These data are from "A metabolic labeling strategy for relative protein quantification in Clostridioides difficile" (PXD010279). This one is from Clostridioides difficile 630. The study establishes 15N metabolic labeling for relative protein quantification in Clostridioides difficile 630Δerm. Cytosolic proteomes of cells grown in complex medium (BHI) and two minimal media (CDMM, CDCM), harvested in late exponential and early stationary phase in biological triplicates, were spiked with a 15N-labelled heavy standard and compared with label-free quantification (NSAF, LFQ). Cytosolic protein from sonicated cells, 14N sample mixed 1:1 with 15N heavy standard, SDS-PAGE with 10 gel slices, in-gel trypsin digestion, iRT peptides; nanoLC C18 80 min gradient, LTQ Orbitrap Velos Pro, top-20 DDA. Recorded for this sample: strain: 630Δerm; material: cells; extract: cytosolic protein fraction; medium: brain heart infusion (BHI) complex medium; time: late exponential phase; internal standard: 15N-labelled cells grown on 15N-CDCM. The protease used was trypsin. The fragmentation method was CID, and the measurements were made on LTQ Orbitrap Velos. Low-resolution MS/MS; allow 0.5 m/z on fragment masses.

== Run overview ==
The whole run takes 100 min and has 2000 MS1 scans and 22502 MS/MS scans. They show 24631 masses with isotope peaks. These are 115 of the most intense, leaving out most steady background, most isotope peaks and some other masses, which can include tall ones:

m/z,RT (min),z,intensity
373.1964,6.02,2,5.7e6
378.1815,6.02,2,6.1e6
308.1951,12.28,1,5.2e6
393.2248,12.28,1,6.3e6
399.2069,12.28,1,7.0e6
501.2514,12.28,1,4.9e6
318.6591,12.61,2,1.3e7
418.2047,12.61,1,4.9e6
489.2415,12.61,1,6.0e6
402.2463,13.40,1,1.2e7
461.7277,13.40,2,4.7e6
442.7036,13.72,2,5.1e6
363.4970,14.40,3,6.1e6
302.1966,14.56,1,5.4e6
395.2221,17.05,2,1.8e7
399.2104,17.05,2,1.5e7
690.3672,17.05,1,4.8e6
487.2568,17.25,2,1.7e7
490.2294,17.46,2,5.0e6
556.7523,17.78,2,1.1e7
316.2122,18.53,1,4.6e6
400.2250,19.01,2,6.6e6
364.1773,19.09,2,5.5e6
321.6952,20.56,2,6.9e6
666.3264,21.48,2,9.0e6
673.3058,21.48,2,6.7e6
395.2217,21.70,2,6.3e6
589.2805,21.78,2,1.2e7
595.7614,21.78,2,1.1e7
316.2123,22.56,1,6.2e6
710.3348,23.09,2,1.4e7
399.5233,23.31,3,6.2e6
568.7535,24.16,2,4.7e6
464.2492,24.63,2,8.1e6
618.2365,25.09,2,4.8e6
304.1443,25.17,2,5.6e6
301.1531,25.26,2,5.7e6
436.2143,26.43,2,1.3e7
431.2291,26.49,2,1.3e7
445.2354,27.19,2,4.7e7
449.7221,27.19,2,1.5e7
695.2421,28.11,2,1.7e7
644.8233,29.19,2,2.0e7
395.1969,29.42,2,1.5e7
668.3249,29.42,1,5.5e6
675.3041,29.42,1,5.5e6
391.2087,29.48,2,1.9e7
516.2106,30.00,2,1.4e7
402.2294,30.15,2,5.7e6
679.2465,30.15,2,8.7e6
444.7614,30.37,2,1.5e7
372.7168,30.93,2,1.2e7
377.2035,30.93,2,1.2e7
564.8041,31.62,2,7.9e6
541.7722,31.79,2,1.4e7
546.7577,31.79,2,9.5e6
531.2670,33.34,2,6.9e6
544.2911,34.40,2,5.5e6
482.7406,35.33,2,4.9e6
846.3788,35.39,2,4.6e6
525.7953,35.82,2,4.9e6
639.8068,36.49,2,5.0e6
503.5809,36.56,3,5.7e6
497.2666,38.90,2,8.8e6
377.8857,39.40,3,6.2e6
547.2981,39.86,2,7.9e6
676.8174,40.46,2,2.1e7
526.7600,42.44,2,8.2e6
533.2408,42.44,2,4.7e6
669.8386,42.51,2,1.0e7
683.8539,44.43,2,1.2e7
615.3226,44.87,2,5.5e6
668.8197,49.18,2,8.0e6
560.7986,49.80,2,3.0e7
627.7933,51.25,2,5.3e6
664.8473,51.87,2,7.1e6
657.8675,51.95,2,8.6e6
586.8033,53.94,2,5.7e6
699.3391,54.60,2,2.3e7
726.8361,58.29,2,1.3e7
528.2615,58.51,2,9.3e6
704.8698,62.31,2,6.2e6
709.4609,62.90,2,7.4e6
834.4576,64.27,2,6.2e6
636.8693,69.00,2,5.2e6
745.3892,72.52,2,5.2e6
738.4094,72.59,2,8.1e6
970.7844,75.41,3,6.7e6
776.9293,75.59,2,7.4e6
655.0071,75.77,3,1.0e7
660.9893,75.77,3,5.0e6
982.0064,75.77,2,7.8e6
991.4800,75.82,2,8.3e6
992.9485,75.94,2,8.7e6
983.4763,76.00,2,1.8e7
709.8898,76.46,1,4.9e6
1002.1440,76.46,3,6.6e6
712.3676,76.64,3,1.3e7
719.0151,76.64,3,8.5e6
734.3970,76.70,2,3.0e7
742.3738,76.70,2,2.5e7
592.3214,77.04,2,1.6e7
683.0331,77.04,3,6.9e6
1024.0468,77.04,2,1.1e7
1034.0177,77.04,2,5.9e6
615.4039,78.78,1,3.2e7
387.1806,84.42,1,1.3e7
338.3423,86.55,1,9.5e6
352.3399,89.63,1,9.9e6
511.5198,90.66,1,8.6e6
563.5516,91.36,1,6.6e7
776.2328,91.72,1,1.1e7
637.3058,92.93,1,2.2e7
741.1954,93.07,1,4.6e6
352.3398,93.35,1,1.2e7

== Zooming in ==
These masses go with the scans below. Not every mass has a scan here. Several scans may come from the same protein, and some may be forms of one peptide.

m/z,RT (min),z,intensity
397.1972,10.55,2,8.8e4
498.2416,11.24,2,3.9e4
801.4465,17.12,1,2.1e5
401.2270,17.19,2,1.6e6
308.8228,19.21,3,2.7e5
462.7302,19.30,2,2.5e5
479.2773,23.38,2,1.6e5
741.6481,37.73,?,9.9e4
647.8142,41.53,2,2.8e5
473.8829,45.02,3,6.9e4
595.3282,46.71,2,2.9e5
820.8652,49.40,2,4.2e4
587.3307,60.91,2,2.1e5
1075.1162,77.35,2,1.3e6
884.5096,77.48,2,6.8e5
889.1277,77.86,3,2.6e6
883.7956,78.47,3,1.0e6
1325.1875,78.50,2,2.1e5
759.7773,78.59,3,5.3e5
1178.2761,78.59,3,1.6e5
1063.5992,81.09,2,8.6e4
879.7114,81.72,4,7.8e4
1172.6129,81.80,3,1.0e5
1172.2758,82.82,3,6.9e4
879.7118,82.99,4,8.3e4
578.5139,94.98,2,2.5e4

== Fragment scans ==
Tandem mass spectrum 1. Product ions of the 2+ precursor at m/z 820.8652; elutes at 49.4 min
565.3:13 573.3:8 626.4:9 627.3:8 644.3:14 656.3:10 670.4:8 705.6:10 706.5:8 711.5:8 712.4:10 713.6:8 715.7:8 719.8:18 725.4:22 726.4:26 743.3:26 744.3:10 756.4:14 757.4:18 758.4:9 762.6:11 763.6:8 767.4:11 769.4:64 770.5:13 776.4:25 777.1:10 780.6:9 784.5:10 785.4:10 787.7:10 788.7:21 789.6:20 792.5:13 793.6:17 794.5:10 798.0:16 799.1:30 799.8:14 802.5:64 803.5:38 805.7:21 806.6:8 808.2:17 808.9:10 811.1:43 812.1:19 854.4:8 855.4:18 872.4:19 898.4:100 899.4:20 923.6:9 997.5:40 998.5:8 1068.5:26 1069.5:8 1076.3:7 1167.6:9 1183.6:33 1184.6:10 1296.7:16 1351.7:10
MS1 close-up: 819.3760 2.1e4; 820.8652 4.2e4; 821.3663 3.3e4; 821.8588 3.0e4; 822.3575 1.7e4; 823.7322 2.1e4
Possible identities:
- NTELDAVEGM[+15.9949]QFDR: confident, 99%
Marked peaks:
y7 898.4
y6 769.4
y8 997.5
y10 1183.6
y9 1068.5
b7-H2O 725.4
y7+i 899.4
b8 872.4
b8-NH3 855.4
y11 1296.7
b6 644.3
y6+i 770.5
y4 565.3
y10+i 1184.6
y5 712.4
b12 1351.7
y9+i 1069.5
b5 573.3
y8+i 998.5
b8-H2O 854.4
b10 1076.3

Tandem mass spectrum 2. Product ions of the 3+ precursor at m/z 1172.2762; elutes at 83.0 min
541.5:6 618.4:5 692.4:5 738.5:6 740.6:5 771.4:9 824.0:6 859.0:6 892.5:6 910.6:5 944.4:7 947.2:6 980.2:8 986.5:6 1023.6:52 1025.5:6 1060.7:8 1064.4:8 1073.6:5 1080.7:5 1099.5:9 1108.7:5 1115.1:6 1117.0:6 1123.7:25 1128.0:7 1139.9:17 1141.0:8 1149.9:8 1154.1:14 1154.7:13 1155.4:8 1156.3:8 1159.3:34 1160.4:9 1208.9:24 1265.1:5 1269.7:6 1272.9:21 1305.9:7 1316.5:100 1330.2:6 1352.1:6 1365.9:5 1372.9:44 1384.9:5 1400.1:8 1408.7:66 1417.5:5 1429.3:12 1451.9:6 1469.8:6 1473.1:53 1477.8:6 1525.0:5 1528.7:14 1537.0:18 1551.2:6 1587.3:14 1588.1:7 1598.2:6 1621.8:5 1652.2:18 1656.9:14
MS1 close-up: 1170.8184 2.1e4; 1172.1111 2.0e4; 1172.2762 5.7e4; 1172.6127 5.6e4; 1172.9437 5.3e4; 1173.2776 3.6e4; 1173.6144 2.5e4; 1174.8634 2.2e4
Possible identities:
- IVETQEAISQVASISAGDEEVGKLIAEAMEIVGK: confident, 99%
Marked peaks:
y26(2+) 1316.5
y28(2+) 1408.7
y29(2+) 1473.1
y20(2+) 1023.6
y27(2+) 1372.9
y23(2+) 1159.3
y22(2+) 1123.7
y24(2+) 1208.9
y25(2+) 1272.9
y32(2+) 1652.2
y30(2+) 1537.0
a15 or y30-NH3(2+) 1528.7
y31(2+) 1587.3
b10 1099.5
b7 771.4
y19(2+) 980.2
y10 1060.7
y18(2+) 944.4
b12 1269.7
b14-H2O 1451.9
b14 1469.8
b27(2+) 1384.9

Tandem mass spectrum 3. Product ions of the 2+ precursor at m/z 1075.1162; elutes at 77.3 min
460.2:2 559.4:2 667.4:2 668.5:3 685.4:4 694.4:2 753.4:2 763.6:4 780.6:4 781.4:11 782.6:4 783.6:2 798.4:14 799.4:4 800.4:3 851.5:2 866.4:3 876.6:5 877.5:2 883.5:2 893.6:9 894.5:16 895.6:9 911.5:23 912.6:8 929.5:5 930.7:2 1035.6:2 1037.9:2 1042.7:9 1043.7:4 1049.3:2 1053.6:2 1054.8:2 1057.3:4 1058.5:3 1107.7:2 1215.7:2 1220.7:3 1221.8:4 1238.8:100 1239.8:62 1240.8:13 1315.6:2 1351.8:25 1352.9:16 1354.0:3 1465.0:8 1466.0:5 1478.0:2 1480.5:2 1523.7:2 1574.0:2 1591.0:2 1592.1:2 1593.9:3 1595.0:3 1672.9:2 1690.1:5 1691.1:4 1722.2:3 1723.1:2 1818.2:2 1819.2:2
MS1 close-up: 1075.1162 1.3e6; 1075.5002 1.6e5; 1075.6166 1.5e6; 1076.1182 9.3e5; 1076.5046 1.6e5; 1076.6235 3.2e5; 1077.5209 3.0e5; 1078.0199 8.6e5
Possible identities:
- ISNIQELLPVLEQIVQQGK: confident, 99%
Marked peaks:
y11 1238.8
y11+i 1239.8
y12 1351.8
b8 911.5
b8-NH3 894.5
y12+i 1352.9
b7 798.4
b7-NH3 781.4
b8-NH3+i 895.6
y9 1042.7
b8-H2O 893.6
y13 1465.0
b15 1690.1
y13+i 1466.0
y8 929.5
b7-H2O 780.6
b6 685.4
y11-NH3 1221.8
b7+i 799.4
b15+i 1691.1
y9+i 1043.7
y14+i 1595.0
y14 1593.9
b6-NH3 668.5
b14 1591.0
b13 1478.0
y5 559.4
b14+i 1592.1
b10 1107.7
a8 883.5
y4 460.2
b6-H2O 667.4
y8+i 930.7
b14-NH3 1574.0

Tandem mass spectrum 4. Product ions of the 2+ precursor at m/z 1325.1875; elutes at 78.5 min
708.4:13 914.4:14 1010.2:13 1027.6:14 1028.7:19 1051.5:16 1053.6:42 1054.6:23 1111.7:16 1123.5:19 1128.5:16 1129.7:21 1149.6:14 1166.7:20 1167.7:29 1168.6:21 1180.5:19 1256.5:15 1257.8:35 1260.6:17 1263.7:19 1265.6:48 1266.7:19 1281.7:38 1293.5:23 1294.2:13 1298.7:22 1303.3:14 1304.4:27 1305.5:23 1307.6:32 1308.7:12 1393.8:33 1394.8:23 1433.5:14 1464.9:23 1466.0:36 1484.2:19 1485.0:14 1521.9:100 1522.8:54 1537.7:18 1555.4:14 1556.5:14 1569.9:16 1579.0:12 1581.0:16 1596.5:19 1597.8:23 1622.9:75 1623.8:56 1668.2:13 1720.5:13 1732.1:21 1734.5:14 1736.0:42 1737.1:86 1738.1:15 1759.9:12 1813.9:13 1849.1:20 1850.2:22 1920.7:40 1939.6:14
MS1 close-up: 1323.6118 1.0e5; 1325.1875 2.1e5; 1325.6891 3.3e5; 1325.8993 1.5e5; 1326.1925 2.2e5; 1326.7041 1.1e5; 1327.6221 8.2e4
Possible identities:
- EMLQDIAILTGAQVISEELGYDLK: fairly confident, 90%
Marked peaks:
y14 1521.9
y15 1622.9
y15+i 1623.8
y14+i 1522.8
y11 1265.6
y16 1736.0
y9 1053.6
y12 1393.8
b11-H2O 1167.7
y9+i 1054.6
y12+i 1394.8
y13 1464.9
y17+i 1850.2
b11-H2O+i 1168.6
y10 1166.7
y17 1849.1
y11+i 1266.7
b10-NH3 1111.7
b9 1027.6
y10-NH3 1149.6
y6 708.4
b15-H2O 1579.0

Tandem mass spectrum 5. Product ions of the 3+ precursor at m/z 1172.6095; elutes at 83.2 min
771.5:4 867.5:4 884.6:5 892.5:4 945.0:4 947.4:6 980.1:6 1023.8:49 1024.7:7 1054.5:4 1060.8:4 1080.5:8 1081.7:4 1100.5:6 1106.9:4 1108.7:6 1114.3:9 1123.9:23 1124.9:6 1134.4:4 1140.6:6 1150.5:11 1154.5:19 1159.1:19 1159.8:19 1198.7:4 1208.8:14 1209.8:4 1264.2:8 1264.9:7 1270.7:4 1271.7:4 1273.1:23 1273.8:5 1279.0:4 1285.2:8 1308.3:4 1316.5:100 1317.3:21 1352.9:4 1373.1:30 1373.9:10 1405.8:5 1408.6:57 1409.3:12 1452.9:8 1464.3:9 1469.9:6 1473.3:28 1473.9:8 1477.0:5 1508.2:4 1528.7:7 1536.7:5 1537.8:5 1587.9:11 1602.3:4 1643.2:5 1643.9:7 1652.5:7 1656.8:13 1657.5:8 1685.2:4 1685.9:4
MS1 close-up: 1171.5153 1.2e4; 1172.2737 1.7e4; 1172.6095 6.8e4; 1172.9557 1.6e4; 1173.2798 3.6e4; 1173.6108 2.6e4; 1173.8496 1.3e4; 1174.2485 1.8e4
Possible identities:
- IVETQEAISQ[+0.9840]VASISAGDEEVGKLIAEAMEIVGK: tentative, 50%
Marked peaks:
y26(2+) 1316.5
y28(2+) 1408.6
y20(2+) 1023.8
y27(2+) 1373.1
y29(2+) 1473.3
y22(2+) 1123.9
y25(2+) 1273.1
y23(2+) 1159.1
y24(2+) 1208.8
b32(2+) 1656.8
y31(2+) 1587.9
y23-H2O(2+) or y23-NH3(2+) 1150.5
y29-H2O(2+) 1464.3
y21(2+) 1080.5
b25(2+) 1285.2
y32(2+) 1652.5
y9 947.4
y19(2+) 980.1
b10 1100.5
b8 884.6
b12 1270.7
b17 1685.9
b12+i 1271.7
b7 771.5
b8-NH3 867.5

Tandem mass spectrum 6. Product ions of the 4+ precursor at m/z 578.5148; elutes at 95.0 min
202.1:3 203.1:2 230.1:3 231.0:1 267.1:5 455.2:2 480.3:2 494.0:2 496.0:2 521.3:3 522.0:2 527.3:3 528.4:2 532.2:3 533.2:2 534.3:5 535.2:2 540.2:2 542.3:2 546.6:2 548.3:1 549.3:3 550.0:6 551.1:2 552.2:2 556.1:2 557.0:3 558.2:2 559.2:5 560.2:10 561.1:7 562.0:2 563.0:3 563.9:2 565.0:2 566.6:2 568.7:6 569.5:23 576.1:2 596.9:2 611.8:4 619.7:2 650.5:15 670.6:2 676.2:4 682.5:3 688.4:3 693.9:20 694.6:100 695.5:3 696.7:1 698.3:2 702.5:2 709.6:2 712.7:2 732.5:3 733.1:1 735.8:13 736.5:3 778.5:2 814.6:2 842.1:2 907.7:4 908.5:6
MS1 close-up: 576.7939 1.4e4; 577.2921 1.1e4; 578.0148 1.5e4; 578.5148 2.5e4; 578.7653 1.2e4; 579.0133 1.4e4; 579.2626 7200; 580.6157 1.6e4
Possible identities: no confident match

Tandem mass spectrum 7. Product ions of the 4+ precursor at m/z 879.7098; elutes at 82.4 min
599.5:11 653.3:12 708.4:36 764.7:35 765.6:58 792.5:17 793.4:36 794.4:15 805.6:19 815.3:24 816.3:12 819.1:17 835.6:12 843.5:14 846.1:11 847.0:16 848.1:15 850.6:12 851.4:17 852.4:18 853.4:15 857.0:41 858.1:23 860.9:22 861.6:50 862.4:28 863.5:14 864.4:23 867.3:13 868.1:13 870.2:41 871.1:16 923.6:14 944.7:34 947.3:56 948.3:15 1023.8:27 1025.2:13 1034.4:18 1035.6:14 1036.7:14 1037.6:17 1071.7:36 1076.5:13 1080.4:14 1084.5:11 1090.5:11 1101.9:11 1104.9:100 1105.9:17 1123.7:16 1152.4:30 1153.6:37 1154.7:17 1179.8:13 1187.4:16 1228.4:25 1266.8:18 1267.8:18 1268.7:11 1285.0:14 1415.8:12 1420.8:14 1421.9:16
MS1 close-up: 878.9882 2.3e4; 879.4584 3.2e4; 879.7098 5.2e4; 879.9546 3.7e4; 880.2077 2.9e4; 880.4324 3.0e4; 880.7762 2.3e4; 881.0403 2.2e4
Possible identities:
- IVETQEAISQVASISAGDEEVGKLIAEAMEIVGK picked at isotope +1: tentative, 55%
- IVETQ[+0.9840]EAISQVASISAGDEEVGKLIAEAMEIVGK: doubtful, 5%
- IVETQEAISQ[+0.9840]VASISAGDEEVGKLIAEAMEIVGK: doubtful, 5%
Marked peaks (first sequence):
y9 947.3
y18(2+) 944.7
y20(2+) 1023.8
b24(2+) 1228.4
y22(2+) 1123.7
y9+i 948.3
y21(2+) 1080.4
b25(2+) 1285.0

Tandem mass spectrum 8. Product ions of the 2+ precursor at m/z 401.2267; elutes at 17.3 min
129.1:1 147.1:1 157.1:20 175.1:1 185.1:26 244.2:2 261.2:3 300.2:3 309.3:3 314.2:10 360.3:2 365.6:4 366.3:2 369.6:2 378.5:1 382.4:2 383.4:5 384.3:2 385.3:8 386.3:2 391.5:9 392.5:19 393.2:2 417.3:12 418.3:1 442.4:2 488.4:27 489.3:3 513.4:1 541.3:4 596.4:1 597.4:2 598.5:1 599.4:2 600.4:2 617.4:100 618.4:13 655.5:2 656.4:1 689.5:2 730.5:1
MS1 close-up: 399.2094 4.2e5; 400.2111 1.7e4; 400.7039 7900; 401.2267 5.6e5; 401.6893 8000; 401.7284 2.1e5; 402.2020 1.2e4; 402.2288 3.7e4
Possible identities:
- ALEAGVNK: confident, 99%
Marked peaks:
y6 617.4
y5 488.4
b2 185.1
a2 157.1
precursor-H2O(2+) 392.5
y6+i 618.4
y4 417.3
b3 314.2
b4 385.3
b6 541.3
y7(2+) 365.6
y5+i 489.3
y6(2+) 309.3
y2 261.2
y6-H2O(2+) 300.2
b4+i 386.3
y4+i 418.3

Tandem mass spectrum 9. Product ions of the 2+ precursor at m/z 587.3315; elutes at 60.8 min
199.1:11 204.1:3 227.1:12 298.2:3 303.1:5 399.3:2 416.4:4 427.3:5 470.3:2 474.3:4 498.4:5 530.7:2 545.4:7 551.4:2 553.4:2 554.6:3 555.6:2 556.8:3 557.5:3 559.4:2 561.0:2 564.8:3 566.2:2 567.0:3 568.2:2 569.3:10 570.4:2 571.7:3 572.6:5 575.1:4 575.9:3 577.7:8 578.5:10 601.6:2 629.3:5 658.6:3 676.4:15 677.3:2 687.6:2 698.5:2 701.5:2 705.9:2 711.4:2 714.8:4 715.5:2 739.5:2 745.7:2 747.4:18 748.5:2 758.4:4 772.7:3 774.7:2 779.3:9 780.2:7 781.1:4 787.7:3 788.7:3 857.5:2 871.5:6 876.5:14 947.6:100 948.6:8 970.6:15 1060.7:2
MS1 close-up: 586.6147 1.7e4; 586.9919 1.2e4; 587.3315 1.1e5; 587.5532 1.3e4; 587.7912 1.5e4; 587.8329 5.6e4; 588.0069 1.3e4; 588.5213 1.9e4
Possible identities:
- LIAEAMEIVGK: confident, 99%
Marked peaks:
y9 947.6
y7 747.4
b9 970.6
y6 676.4
y8 876.5
b2 227.1
a2 199.1
precursor-H2O(2+) 578.5
y9+i 948.6
y5 545.4
b8 871.5
b5 498.4
b4 427.3
b6 629.3
y3 303.1
b7 758.4
y4 416.4
y9(2+) 474.3
b3 298.2
y2 204.1
y7+i 748.5
y6+i 677.3

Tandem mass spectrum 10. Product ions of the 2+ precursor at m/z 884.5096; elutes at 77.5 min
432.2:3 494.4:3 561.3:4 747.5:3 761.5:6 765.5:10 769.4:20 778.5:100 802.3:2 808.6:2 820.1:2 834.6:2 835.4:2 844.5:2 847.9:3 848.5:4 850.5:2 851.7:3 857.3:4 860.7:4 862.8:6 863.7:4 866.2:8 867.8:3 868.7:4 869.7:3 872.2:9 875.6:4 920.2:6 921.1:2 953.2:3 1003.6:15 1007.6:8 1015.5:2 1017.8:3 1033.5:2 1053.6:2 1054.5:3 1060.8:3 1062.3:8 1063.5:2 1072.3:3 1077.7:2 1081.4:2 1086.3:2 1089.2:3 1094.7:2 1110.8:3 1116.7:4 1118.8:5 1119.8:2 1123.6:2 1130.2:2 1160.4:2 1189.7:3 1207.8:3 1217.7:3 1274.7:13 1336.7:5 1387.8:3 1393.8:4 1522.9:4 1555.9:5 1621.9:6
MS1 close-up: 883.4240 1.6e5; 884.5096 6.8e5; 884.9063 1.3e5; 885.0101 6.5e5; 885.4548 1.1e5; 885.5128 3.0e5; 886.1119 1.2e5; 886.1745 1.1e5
Possible identities:
- VIPAIGTLIESLEGEVK: confident, 99%
Marked peaks:
y15(2+) 778.5
y15-H2O(2+) 769.4
y9 1003.6
y12 1274.7
b8 765.5
b10 1007.6
y7 761.5
b16 1621.9
y15 1555.9
b13 1336.7
b15 1522.9
precursor-H2O(2+) 875.6
b9-H2O 860.7
y5 561.3
b14 1393.8
y10 1116.7
b12 1207.8
y11 1217.7
b5 494.4
b8-H2O 747.5
b12-H2O 1189.7
y13 1387.8
y4 432.2
b11 1094.7

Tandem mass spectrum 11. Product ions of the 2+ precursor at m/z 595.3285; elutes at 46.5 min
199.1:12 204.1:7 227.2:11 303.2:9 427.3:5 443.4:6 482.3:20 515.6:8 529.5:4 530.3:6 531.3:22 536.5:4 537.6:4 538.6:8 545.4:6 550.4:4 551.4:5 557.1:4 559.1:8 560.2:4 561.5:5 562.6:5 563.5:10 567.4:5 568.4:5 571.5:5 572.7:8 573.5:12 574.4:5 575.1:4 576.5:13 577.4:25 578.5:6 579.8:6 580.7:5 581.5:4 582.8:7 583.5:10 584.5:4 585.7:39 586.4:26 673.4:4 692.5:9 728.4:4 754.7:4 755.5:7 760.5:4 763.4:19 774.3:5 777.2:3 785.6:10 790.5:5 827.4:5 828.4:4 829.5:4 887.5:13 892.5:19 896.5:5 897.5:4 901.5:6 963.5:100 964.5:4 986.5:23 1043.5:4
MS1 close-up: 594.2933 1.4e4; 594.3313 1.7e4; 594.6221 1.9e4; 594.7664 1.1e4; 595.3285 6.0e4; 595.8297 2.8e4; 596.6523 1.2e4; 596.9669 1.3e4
Compared with scan 9, this peptide measures about 15.99 Da heavier. The peaks in common include scan 9's b2, b4, y2, y3 and y5. Shifted by that mass: that scan's b8 to 887.5, b9 to 986.5, y6 to 692.5, y7 to 763.4, y8 to 892.5.
Possible identities:
- LIAEAM[+15.9949]EIVGK: confident, 99%
Marked peaks:
y9 963.5
b9 986.5
y9(2+) 482.3
y8 892.5
y7 763.4
b8 887.5
a2 199.1
b2 227.2
y6 692.5
y3 303.2
y2 204.1
y5 545.4
b4 427.3
b10 1043.5
y9+i 964.5

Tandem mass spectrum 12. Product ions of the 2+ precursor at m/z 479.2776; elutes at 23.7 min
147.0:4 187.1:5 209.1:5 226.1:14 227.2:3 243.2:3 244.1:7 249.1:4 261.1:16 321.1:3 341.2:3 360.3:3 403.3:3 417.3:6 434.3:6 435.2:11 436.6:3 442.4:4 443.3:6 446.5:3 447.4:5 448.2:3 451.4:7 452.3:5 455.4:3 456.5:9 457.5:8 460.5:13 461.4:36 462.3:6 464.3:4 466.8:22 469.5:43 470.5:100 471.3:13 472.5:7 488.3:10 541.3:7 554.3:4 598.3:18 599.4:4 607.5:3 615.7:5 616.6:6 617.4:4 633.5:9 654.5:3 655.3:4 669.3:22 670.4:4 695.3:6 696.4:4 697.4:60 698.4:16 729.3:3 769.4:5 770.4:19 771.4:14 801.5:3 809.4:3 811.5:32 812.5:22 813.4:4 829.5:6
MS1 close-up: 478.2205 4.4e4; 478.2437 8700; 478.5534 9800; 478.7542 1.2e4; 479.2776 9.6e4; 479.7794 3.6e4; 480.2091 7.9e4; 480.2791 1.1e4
Compared with scan 8, this peptide measures about 156.10 Da heavier. Recurring here: that scan's y2, y4 and y5. Moved by the same mass: that scan's b2 to 341.2 (b3 here), b4 to 541.3 (b5 here), b6 to 697.4 (b7 here).
Possible identities:
- RALEAGVNK: confident, 99%
Marked peaks:
precursor-H2O(2+) 470.5
b7 697.4
b8 811.5
b8+i 812.5
b6 598.3
b7+i 698.4
y2 261.1
y5 488.3
b5 541.3
y4 417.3
b6+i 599.4
y1 147.0
y8 801.5
y3 360.3
b3 341.2
y2-H2O 243.2

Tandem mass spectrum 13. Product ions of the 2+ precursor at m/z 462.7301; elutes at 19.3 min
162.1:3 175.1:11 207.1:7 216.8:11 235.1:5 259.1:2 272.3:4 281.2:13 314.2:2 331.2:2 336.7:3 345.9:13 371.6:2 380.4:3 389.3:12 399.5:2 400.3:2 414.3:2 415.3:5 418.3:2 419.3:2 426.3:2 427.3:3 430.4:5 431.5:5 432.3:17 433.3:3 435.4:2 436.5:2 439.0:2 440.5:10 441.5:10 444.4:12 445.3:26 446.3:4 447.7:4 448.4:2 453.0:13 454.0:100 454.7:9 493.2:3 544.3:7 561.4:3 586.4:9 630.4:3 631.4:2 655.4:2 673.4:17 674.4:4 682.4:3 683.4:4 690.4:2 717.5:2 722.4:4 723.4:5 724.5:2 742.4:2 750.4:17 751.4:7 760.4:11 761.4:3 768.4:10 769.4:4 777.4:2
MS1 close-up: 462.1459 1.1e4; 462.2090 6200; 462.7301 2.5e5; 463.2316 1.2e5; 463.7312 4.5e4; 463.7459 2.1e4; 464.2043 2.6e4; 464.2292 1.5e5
Possible identities:
- FSEETRR: confident, 99%
Marked peaks:
precursor-H2O(2+) 454.0
y5-NH3 673.4
y3 432.3
b6 750.4
y4(2+) 281.2
y5(2+) or b3-H2O 345.9
y6(2+) 389.3
y1 175.1
y6-NH3 760.4
b6+i 751.4
y4-NH3 544.3
a2 207.1
b2 235.1
y3-NH3 415.3
y5-NH3+i 674.4
y6-NH3+i 761.4
b4 493.2
y3+i 433.3
y4 561.4
y5 690.4
y6 777.4
y2 331.2

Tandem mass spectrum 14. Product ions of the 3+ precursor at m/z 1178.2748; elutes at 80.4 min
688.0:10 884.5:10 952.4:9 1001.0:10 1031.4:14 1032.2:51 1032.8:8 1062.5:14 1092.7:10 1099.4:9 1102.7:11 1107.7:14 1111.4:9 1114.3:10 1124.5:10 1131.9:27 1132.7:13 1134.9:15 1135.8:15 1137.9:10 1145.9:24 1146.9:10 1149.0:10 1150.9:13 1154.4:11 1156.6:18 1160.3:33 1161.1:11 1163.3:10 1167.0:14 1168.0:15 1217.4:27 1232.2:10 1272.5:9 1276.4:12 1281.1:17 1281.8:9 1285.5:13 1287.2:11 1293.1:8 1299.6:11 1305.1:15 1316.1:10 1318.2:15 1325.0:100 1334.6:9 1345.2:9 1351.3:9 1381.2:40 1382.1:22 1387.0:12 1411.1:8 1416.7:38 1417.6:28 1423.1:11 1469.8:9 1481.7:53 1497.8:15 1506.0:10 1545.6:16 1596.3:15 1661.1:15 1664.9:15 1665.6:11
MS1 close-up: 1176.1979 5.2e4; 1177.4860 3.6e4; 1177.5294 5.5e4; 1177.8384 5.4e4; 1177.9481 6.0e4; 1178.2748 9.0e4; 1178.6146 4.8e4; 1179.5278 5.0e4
Possible identities:
- IVETQEAISQ[+0.9840]VASISAGDEEVGKLIAEAM[+15.9949]EIVGK picked at isotope +1: tentative, 60%
Marked peaks:
y26(2+) 1325.0
y29(2+) 1481.7
y27(2+) 1381.2
y28(2+) 1416.7
y22(2+) 1131.9
y25(2+) 1281.1
y30(2+) 1545.6
b32(2+) 1664.9
y31(2+) 1596.3
y23(2+) 1167.0
y20(2+) 1031.4
b25(2+) 1285.5
b25-H2O(2+) 1276.4
y13(2+) or y20(3+) 688.0
b23-H2O(2+) 1163.3
b8 884.5
y18(2+) 952.4

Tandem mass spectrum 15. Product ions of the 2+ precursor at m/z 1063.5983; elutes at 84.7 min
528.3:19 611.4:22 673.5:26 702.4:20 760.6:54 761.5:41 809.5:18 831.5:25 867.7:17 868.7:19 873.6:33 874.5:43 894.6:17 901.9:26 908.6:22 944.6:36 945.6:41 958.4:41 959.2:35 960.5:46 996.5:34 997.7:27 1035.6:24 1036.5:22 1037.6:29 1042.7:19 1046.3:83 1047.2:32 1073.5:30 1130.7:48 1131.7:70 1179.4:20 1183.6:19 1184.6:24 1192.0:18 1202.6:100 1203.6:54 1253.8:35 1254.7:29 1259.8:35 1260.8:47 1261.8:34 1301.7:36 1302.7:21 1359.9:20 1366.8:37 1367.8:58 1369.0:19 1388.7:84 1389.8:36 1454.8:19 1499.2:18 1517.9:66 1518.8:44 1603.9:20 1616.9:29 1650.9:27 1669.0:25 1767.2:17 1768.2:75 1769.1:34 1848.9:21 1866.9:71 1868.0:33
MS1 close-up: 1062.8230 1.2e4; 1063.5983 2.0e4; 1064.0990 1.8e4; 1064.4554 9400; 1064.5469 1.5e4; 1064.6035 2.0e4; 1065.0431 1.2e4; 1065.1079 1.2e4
Possible identities:
- LLIIAEDVEGEALSTLVVNK: fairly confident, 90%
Marked peaks:
y7 760.6
y11 1130.7
b13 1366.8
y9 944.6
y12 1259.8
b12 1253.8
b9 996.5
y8 873.6
b12+i 1254.7
y6 673.5
b10-H2O 1035.6
b17 1767.2
b8 867.7

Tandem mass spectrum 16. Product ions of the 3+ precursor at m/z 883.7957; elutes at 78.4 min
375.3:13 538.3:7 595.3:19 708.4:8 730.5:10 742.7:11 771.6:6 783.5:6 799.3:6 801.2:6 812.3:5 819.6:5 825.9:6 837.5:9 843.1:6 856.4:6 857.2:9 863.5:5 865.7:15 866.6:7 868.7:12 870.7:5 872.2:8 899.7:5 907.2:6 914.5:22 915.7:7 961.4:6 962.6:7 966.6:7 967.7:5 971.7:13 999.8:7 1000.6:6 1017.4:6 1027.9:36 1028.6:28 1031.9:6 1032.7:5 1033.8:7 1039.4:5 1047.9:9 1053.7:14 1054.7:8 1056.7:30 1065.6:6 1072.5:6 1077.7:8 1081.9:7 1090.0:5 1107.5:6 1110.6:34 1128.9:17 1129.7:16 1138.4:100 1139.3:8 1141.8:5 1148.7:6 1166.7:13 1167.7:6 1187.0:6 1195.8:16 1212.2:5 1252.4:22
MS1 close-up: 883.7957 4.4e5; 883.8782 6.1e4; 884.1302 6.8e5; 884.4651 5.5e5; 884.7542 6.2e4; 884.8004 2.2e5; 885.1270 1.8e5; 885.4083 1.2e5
The same neutral mass as scan 4, in a different charge state and at about the same time. The peaks in common include that scan's y6, y9 and y10.
Possible identities:
- EMLQDIAILTGAQVISEELGYDLK: confident, 99%
Marked peaks:
b21(2+) 1138.4
b19(2+) or b9 1027.9
b10-H2O 1110.6
b20(2+) 1056.7
b8 914.5
y5 595.3
b10 1128.9
y9 1053.7
y3 375.3
b18(2+) 971.7
y10 1166.7
y16(2+) 868.7
b14(2+) 742.7
b6 730.5
b20-H2O(2+) 1047.9
y7 837.5
y9+i 1054.7
y6 708.4
y4 538.3
y8 966.6
b7-H2O 783.5
y19(2+) 1017.4
b17(2+) 907.2
y10-H2O 1148.7
y8+i 967.7

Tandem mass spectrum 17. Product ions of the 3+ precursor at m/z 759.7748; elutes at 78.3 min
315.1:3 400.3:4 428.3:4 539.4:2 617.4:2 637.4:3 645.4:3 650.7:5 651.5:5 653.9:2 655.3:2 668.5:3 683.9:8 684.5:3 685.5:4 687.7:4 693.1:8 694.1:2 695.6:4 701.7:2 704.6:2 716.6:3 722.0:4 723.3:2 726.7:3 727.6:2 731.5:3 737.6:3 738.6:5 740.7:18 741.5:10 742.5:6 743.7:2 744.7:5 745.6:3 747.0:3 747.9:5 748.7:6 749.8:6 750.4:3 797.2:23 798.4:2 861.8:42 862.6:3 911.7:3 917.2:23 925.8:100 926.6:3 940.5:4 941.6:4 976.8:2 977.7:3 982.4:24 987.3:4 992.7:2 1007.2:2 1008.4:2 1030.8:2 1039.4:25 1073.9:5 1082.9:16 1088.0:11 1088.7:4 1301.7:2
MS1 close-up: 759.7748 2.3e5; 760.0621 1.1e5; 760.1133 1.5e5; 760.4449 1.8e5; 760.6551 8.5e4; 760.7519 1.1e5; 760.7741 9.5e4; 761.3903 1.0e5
Possible identities:
- ISNIQELLPVLEQIVQQGKK: confident, 99%
Marked peaks:
y16(2+) 925.8
y15(2+) 861.8
y18(2+) 1039.4
y17(2+) 982.4
y14(2+) 797.2
y13(2+) 740.7
y19(2+) 1082.9
y12(2+) 683.9
b4 428.3
b6 685.5

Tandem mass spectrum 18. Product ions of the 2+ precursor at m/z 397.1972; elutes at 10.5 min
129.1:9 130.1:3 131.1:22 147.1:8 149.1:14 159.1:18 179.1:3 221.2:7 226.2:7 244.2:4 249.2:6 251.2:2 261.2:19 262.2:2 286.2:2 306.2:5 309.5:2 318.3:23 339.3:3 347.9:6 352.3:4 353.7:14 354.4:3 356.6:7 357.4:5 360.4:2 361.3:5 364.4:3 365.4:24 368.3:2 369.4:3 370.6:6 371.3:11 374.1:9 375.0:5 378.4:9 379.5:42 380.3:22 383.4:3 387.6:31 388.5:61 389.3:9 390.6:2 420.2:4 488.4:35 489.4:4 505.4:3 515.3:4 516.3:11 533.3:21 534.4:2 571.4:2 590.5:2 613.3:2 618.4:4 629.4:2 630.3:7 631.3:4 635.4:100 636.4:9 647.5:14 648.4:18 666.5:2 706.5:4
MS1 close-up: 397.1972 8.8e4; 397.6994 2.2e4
Possible identities:
- SAM[+15.9949]NLNK: confident, 99%
Marked peaks:
y5 635.4
precursor-H2O(2+) 388.5
y4 488.4
y5(2+) 318.3
a2 131.1
b5 533.3
y2 261.2
b2 159.1
y6(2+) 353.7
b6 647.5
b5-NH3 516.3
y3 374.1
y1-H2O 129.1
y5+i 636.4
y1 147.1
b6-NH3 630.3
b3 306.2
b4 420.2
y4+i 489.4
y2-NH3 244.2
y6 706.5
b5-H2O 515.3
y5-NH3 618.4
b5+i 534.4
b6-H2O 629.4

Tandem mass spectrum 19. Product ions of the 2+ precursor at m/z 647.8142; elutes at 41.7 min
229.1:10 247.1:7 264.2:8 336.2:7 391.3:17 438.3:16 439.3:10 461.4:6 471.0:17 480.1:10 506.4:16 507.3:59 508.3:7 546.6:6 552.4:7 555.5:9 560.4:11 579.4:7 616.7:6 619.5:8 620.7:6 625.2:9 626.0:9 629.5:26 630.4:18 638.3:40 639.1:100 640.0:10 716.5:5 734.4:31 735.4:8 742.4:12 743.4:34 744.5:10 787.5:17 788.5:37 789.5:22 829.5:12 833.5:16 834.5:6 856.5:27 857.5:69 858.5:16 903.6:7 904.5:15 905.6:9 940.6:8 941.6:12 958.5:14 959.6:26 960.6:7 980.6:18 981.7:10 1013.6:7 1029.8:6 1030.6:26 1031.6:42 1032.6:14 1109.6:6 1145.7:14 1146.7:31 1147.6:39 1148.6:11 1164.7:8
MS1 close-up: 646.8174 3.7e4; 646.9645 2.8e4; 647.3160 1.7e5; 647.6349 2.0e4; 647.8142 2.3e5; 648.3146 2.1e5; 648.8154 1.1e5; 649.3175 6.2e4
Possible identities:
- ALEFVDNQTEK picked at isotope +1: tentative, 55%
Marked peaks:
precursor-H2O(2+) 638.3
b10 1147.6
y6 734.4
y8 980.6
y7 833.5
b10+i 1148.6
b5 560.4
y8+i 981.7
y9(2+) 555.5
y5 619.5
y6+i 735.4
b4 461.4
y9 1109.6
y9-H2O(2+) 546.6
y7+i 834.5
y6-H2O 716.5

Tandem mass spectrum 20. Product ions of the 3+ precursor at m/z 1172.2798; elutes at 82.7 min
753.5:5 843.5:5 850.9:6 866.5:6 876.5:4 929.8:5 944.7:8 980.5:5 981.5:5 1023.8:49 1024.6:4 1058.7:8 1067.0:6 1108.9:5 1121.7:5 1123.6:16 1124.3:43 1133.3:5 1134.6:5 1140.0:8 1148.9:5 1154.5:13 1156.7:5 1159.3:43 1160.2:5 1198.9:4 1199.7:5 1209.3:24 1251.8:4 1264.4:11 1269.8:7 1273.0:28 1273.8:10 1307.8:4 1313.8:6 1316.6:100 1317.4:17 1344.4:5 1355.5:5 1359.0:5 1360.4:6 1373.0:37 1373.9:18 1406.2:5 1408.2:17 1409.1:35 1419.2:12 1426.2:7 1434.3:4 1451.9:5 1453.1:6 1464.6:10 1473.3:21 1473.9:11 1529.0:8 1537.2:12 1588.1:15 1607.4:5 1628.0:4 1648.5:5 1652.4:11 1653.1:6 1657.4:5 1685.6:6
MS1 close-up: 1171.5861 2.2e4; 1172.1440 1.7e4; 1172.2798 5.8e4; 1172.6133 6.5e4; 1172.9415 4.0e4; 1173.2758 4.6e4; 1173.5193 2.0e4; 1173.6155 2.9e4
Same precursor as scan 2 and at about the same time. The peaks in common include that scan's y20(2+), y22(2+), y23(2+), y25(2+), y26(2+), y27(2+), y28(2+) and y30(2+).
Possible identities:
- IVETQEAISQVASISAGDEEVGKLIAEAMEIVGK: fairly confident, 90%
Marked peaks:
y26(2+) 1316.6
y20(2+) 1023.8
y23(2+) 1159.3
y27(2+) 1373.0
y25(2+) 1273.0
y28(2+) 1408.2
y22(2+) 1123.6
y30(2+) 1537.2
y18(2+) 944.7
b12 1269.8
b8-H2O 866.5
y8 876.5
b16 1628.0

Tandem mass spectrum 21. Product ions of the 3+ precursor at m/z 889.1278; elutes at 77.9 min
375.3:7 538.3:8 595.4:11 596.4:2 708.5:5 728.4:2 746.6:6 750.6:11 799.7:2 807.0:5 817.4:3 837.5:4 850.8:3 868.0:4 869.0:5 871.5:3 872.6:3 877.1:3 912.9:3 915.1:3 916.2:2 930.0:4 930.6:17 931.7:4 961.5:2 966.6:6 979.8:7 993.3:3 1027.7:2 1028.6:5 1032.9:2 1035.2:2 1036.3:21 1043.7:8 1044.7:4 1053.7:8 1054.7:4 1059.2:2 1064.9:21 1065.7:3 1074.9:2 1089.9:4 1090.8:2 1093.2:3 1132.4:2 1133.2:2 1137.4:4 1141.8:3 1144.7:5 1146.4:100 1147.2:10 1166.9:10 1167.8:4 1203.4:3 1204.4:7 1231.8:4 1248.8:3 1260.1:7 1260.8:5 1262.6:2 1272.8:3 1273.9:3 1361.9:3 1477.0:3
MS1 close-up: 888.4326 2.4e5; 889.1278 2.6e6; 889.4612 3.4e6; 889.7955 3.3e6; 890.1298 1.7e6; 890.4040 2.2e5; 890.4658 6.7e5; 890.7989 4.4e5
Relative to scan 16, this peptide measures about 16.00 Da heavier. The peaks in common include that scan's y3, y4, y5, y6, y7, y8, y9 and y10. Moved by the same mass, divided by the ion's charge: that scan's b6 to 746.6, b8 to 930.6, b10 to 1144.7, b14(2+) to 750.6, b17(2+) to 915.1.
Possible identities:
- EM[+15.9949]LQDIAILTGAQVISEELGYDLK: confident, 99%
Marked peaks:
b21(2+) 1146.4
b20(2+) 1064.9
b19(2+) 1036.3
b8 930.6
b14(2+) 750.6
y5 595.4
y10 1166.9
y9 1053.7
y4 538.3
b9 1043.7
y3 375.3
b18(2+) 979.8
b6 746.6
y8 966.6
y6 708.5
b10 1144.7
b15(2+) 807.0
y7 837.5
y9+i 1054.7
y10+i 1167.8
b9+i 1044.7
b8+i 931.7
b7 817.4
b17(2+) 915.1
b12 1272.8
b12+i 1273.9
y11-NH3 1248.8
y5+i 596.4
b6-H2O 728.4
y20(2+) 1074.9

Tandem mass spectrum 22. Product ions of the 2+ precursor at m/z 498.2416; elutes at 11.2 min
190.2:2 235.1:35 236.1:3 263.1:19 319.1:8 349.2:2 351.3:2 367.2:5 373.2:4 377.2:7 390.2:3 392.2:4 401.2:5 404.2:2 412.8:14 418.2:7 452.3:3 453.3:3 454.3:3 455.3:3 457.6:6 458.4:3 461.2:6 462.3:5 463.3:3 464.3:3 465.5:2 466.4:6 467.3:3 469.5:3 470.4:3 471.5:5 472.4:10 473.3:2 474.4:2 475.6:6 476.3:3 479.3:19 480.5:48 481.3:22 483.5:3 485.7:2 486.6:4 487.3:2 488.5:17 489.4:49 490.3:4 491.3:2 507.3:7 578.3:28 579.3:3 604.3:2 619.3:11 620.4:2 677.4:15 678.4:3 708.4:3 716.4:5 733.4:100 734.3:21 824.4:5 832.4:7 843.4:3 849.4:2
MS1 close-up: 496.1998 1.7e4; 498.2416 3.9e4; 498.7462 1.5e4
Possible identities:
- YVNNQTEK: confident, 99%
Marked peaks:
y6 733.4
precursor-H2O(2+) 489.4
a2 235.1
y6+i 734.3
b2 263.1
y5 or b5 619.3
y6-NH3 716.4
y4-H2O 487.3
a3 349.2
b7 849.4

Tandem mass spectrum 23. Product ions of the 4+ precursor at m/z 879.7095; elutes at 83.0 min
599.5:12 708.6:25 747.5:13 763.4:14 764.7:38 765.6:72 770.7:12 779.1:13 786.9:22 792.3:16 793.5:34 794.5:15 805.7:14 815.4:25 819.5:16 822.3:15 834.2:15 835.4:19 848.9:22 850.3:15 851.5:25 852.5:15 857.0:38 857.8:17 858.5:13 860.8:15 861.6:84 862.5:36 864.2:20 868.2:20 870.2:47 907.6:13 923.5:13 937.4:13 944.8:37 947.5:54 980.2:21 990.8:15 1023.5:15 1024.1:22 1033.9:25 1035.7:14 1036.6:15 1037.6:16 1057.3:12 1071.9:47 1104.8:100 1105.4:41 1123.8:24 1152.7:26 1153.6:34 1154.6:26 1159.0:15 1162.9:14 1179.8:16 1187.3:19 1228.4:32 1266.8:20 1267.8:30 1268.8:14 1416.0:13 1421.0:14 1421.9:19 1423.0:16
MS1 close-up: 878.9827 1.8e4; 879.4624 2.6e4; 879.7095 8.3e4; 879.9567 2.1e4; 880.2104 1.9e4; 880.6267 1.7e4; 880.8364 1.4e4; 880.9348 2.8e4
Possible identities:
- IVETQEAISQVASISAGDEEVGKLIAEAMEIVGK picked at isotope +1: fairly confident, 85%
Marked peaks:
y9 947.5
y18(2+) 944.8
b24(2+) 1228.4
y22(2+) 1123.8
y19(2+) 980.2
y23(2+) 1159.0
y20(2+) 1023.5
y7 747.5
y8-H2O or y16(2+) 858.5

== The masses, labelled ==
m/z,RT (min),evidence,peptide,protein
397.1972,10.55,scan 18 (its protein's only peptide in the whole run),SAM[+15.9949]NLNK,Bifunctional protein (Q180Z6) (rests on one peptide)
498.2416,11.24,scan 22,YVNNQTEK,DUF4116 domain-containing protein (Q183I8)
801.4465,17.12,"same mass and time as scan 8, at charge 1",ALEAGVNK,groEL
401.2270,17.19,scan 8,ALEAGVNK,groEL
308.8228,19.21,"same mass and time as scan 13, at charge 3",FSEETRR,groEL
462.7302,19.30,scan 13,FSEETRR,groEL
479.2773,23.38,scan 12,RALEAGVNK,groEL
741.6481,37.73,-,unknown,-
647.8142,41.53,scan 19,ALEFVDNQTEK picked at isotope +1 (uncertain),"DUF4116 domain-containing protein (Q183I8), if the peptide is right"
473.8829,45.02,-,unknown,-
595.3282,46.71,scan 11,LIAEAM[+15.9949]EIVGK,groEL
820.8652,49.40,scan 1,NTELDAVEGM[+15.9949]QFDR,groEL
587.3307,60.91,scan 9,LIAEAMEIVGK,groEL
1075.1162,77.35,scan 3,ISNIQELLPVLEQIVQQGK,groEL
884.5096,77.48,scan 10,VIPAIGTLIESLEGEVK,groEL
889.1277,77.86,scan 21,EM[+15.9949]LQDIAILTGAQVISEELGYDLK,groEL
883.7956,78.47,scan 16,EMLQDIAILTGAQVISEELGYDLK,groEL
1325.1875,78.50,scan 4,EMLQDIAILTGAQVISEELGYDLK,groEL
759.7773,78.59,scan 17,ISNIQELLPVLEQIVQQGKK,groEL
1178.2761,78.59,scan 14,IVETQEAISQ[+0.9840]VASISAGDEEVGKLIAEAM[+15.9949]EIVGK picked at isotope +1 (uncertain),"groEL, if the peptide is right"
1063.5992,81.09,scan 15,LLIIAEDVEGEALSTLVVNK,groEL
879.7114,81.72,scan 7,IVETQEAISQVASISAGDEEVGKLIAEAMEIVGK picked at isotope +1 (uncertain),"groEL, if the peptide is right"
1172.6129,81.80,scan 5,IVETQEAISQ[+0.9840]VASISAGDEEVGKLIAEAMEIVGK (only a guess),"groEL, if the peptide is right"
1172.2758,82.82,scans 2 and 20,IVETQEAISQVASISAGDEEVGKLIAEAMEIVGK,groEL
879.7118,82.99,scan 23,IVETQEAISQVASISAGDEEVGKLIAEAMEIVGK picked at isotope +1,groEL
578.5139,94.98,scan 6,unknown,-

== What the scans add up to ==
- Scans 1, 2, 3, 4, 8, 9, 10, 11, 12, 13, 15, 16, 17, 20, 21 and 23: 11 peptides of Chaperonin GroEL (groEL, Q18CT5). These scans cover residues 7-21, 136-169, 182-195, 225-264, 285-308 and 420-436 of its 542 residues. Scans 5, 7 and 14 may belong here too.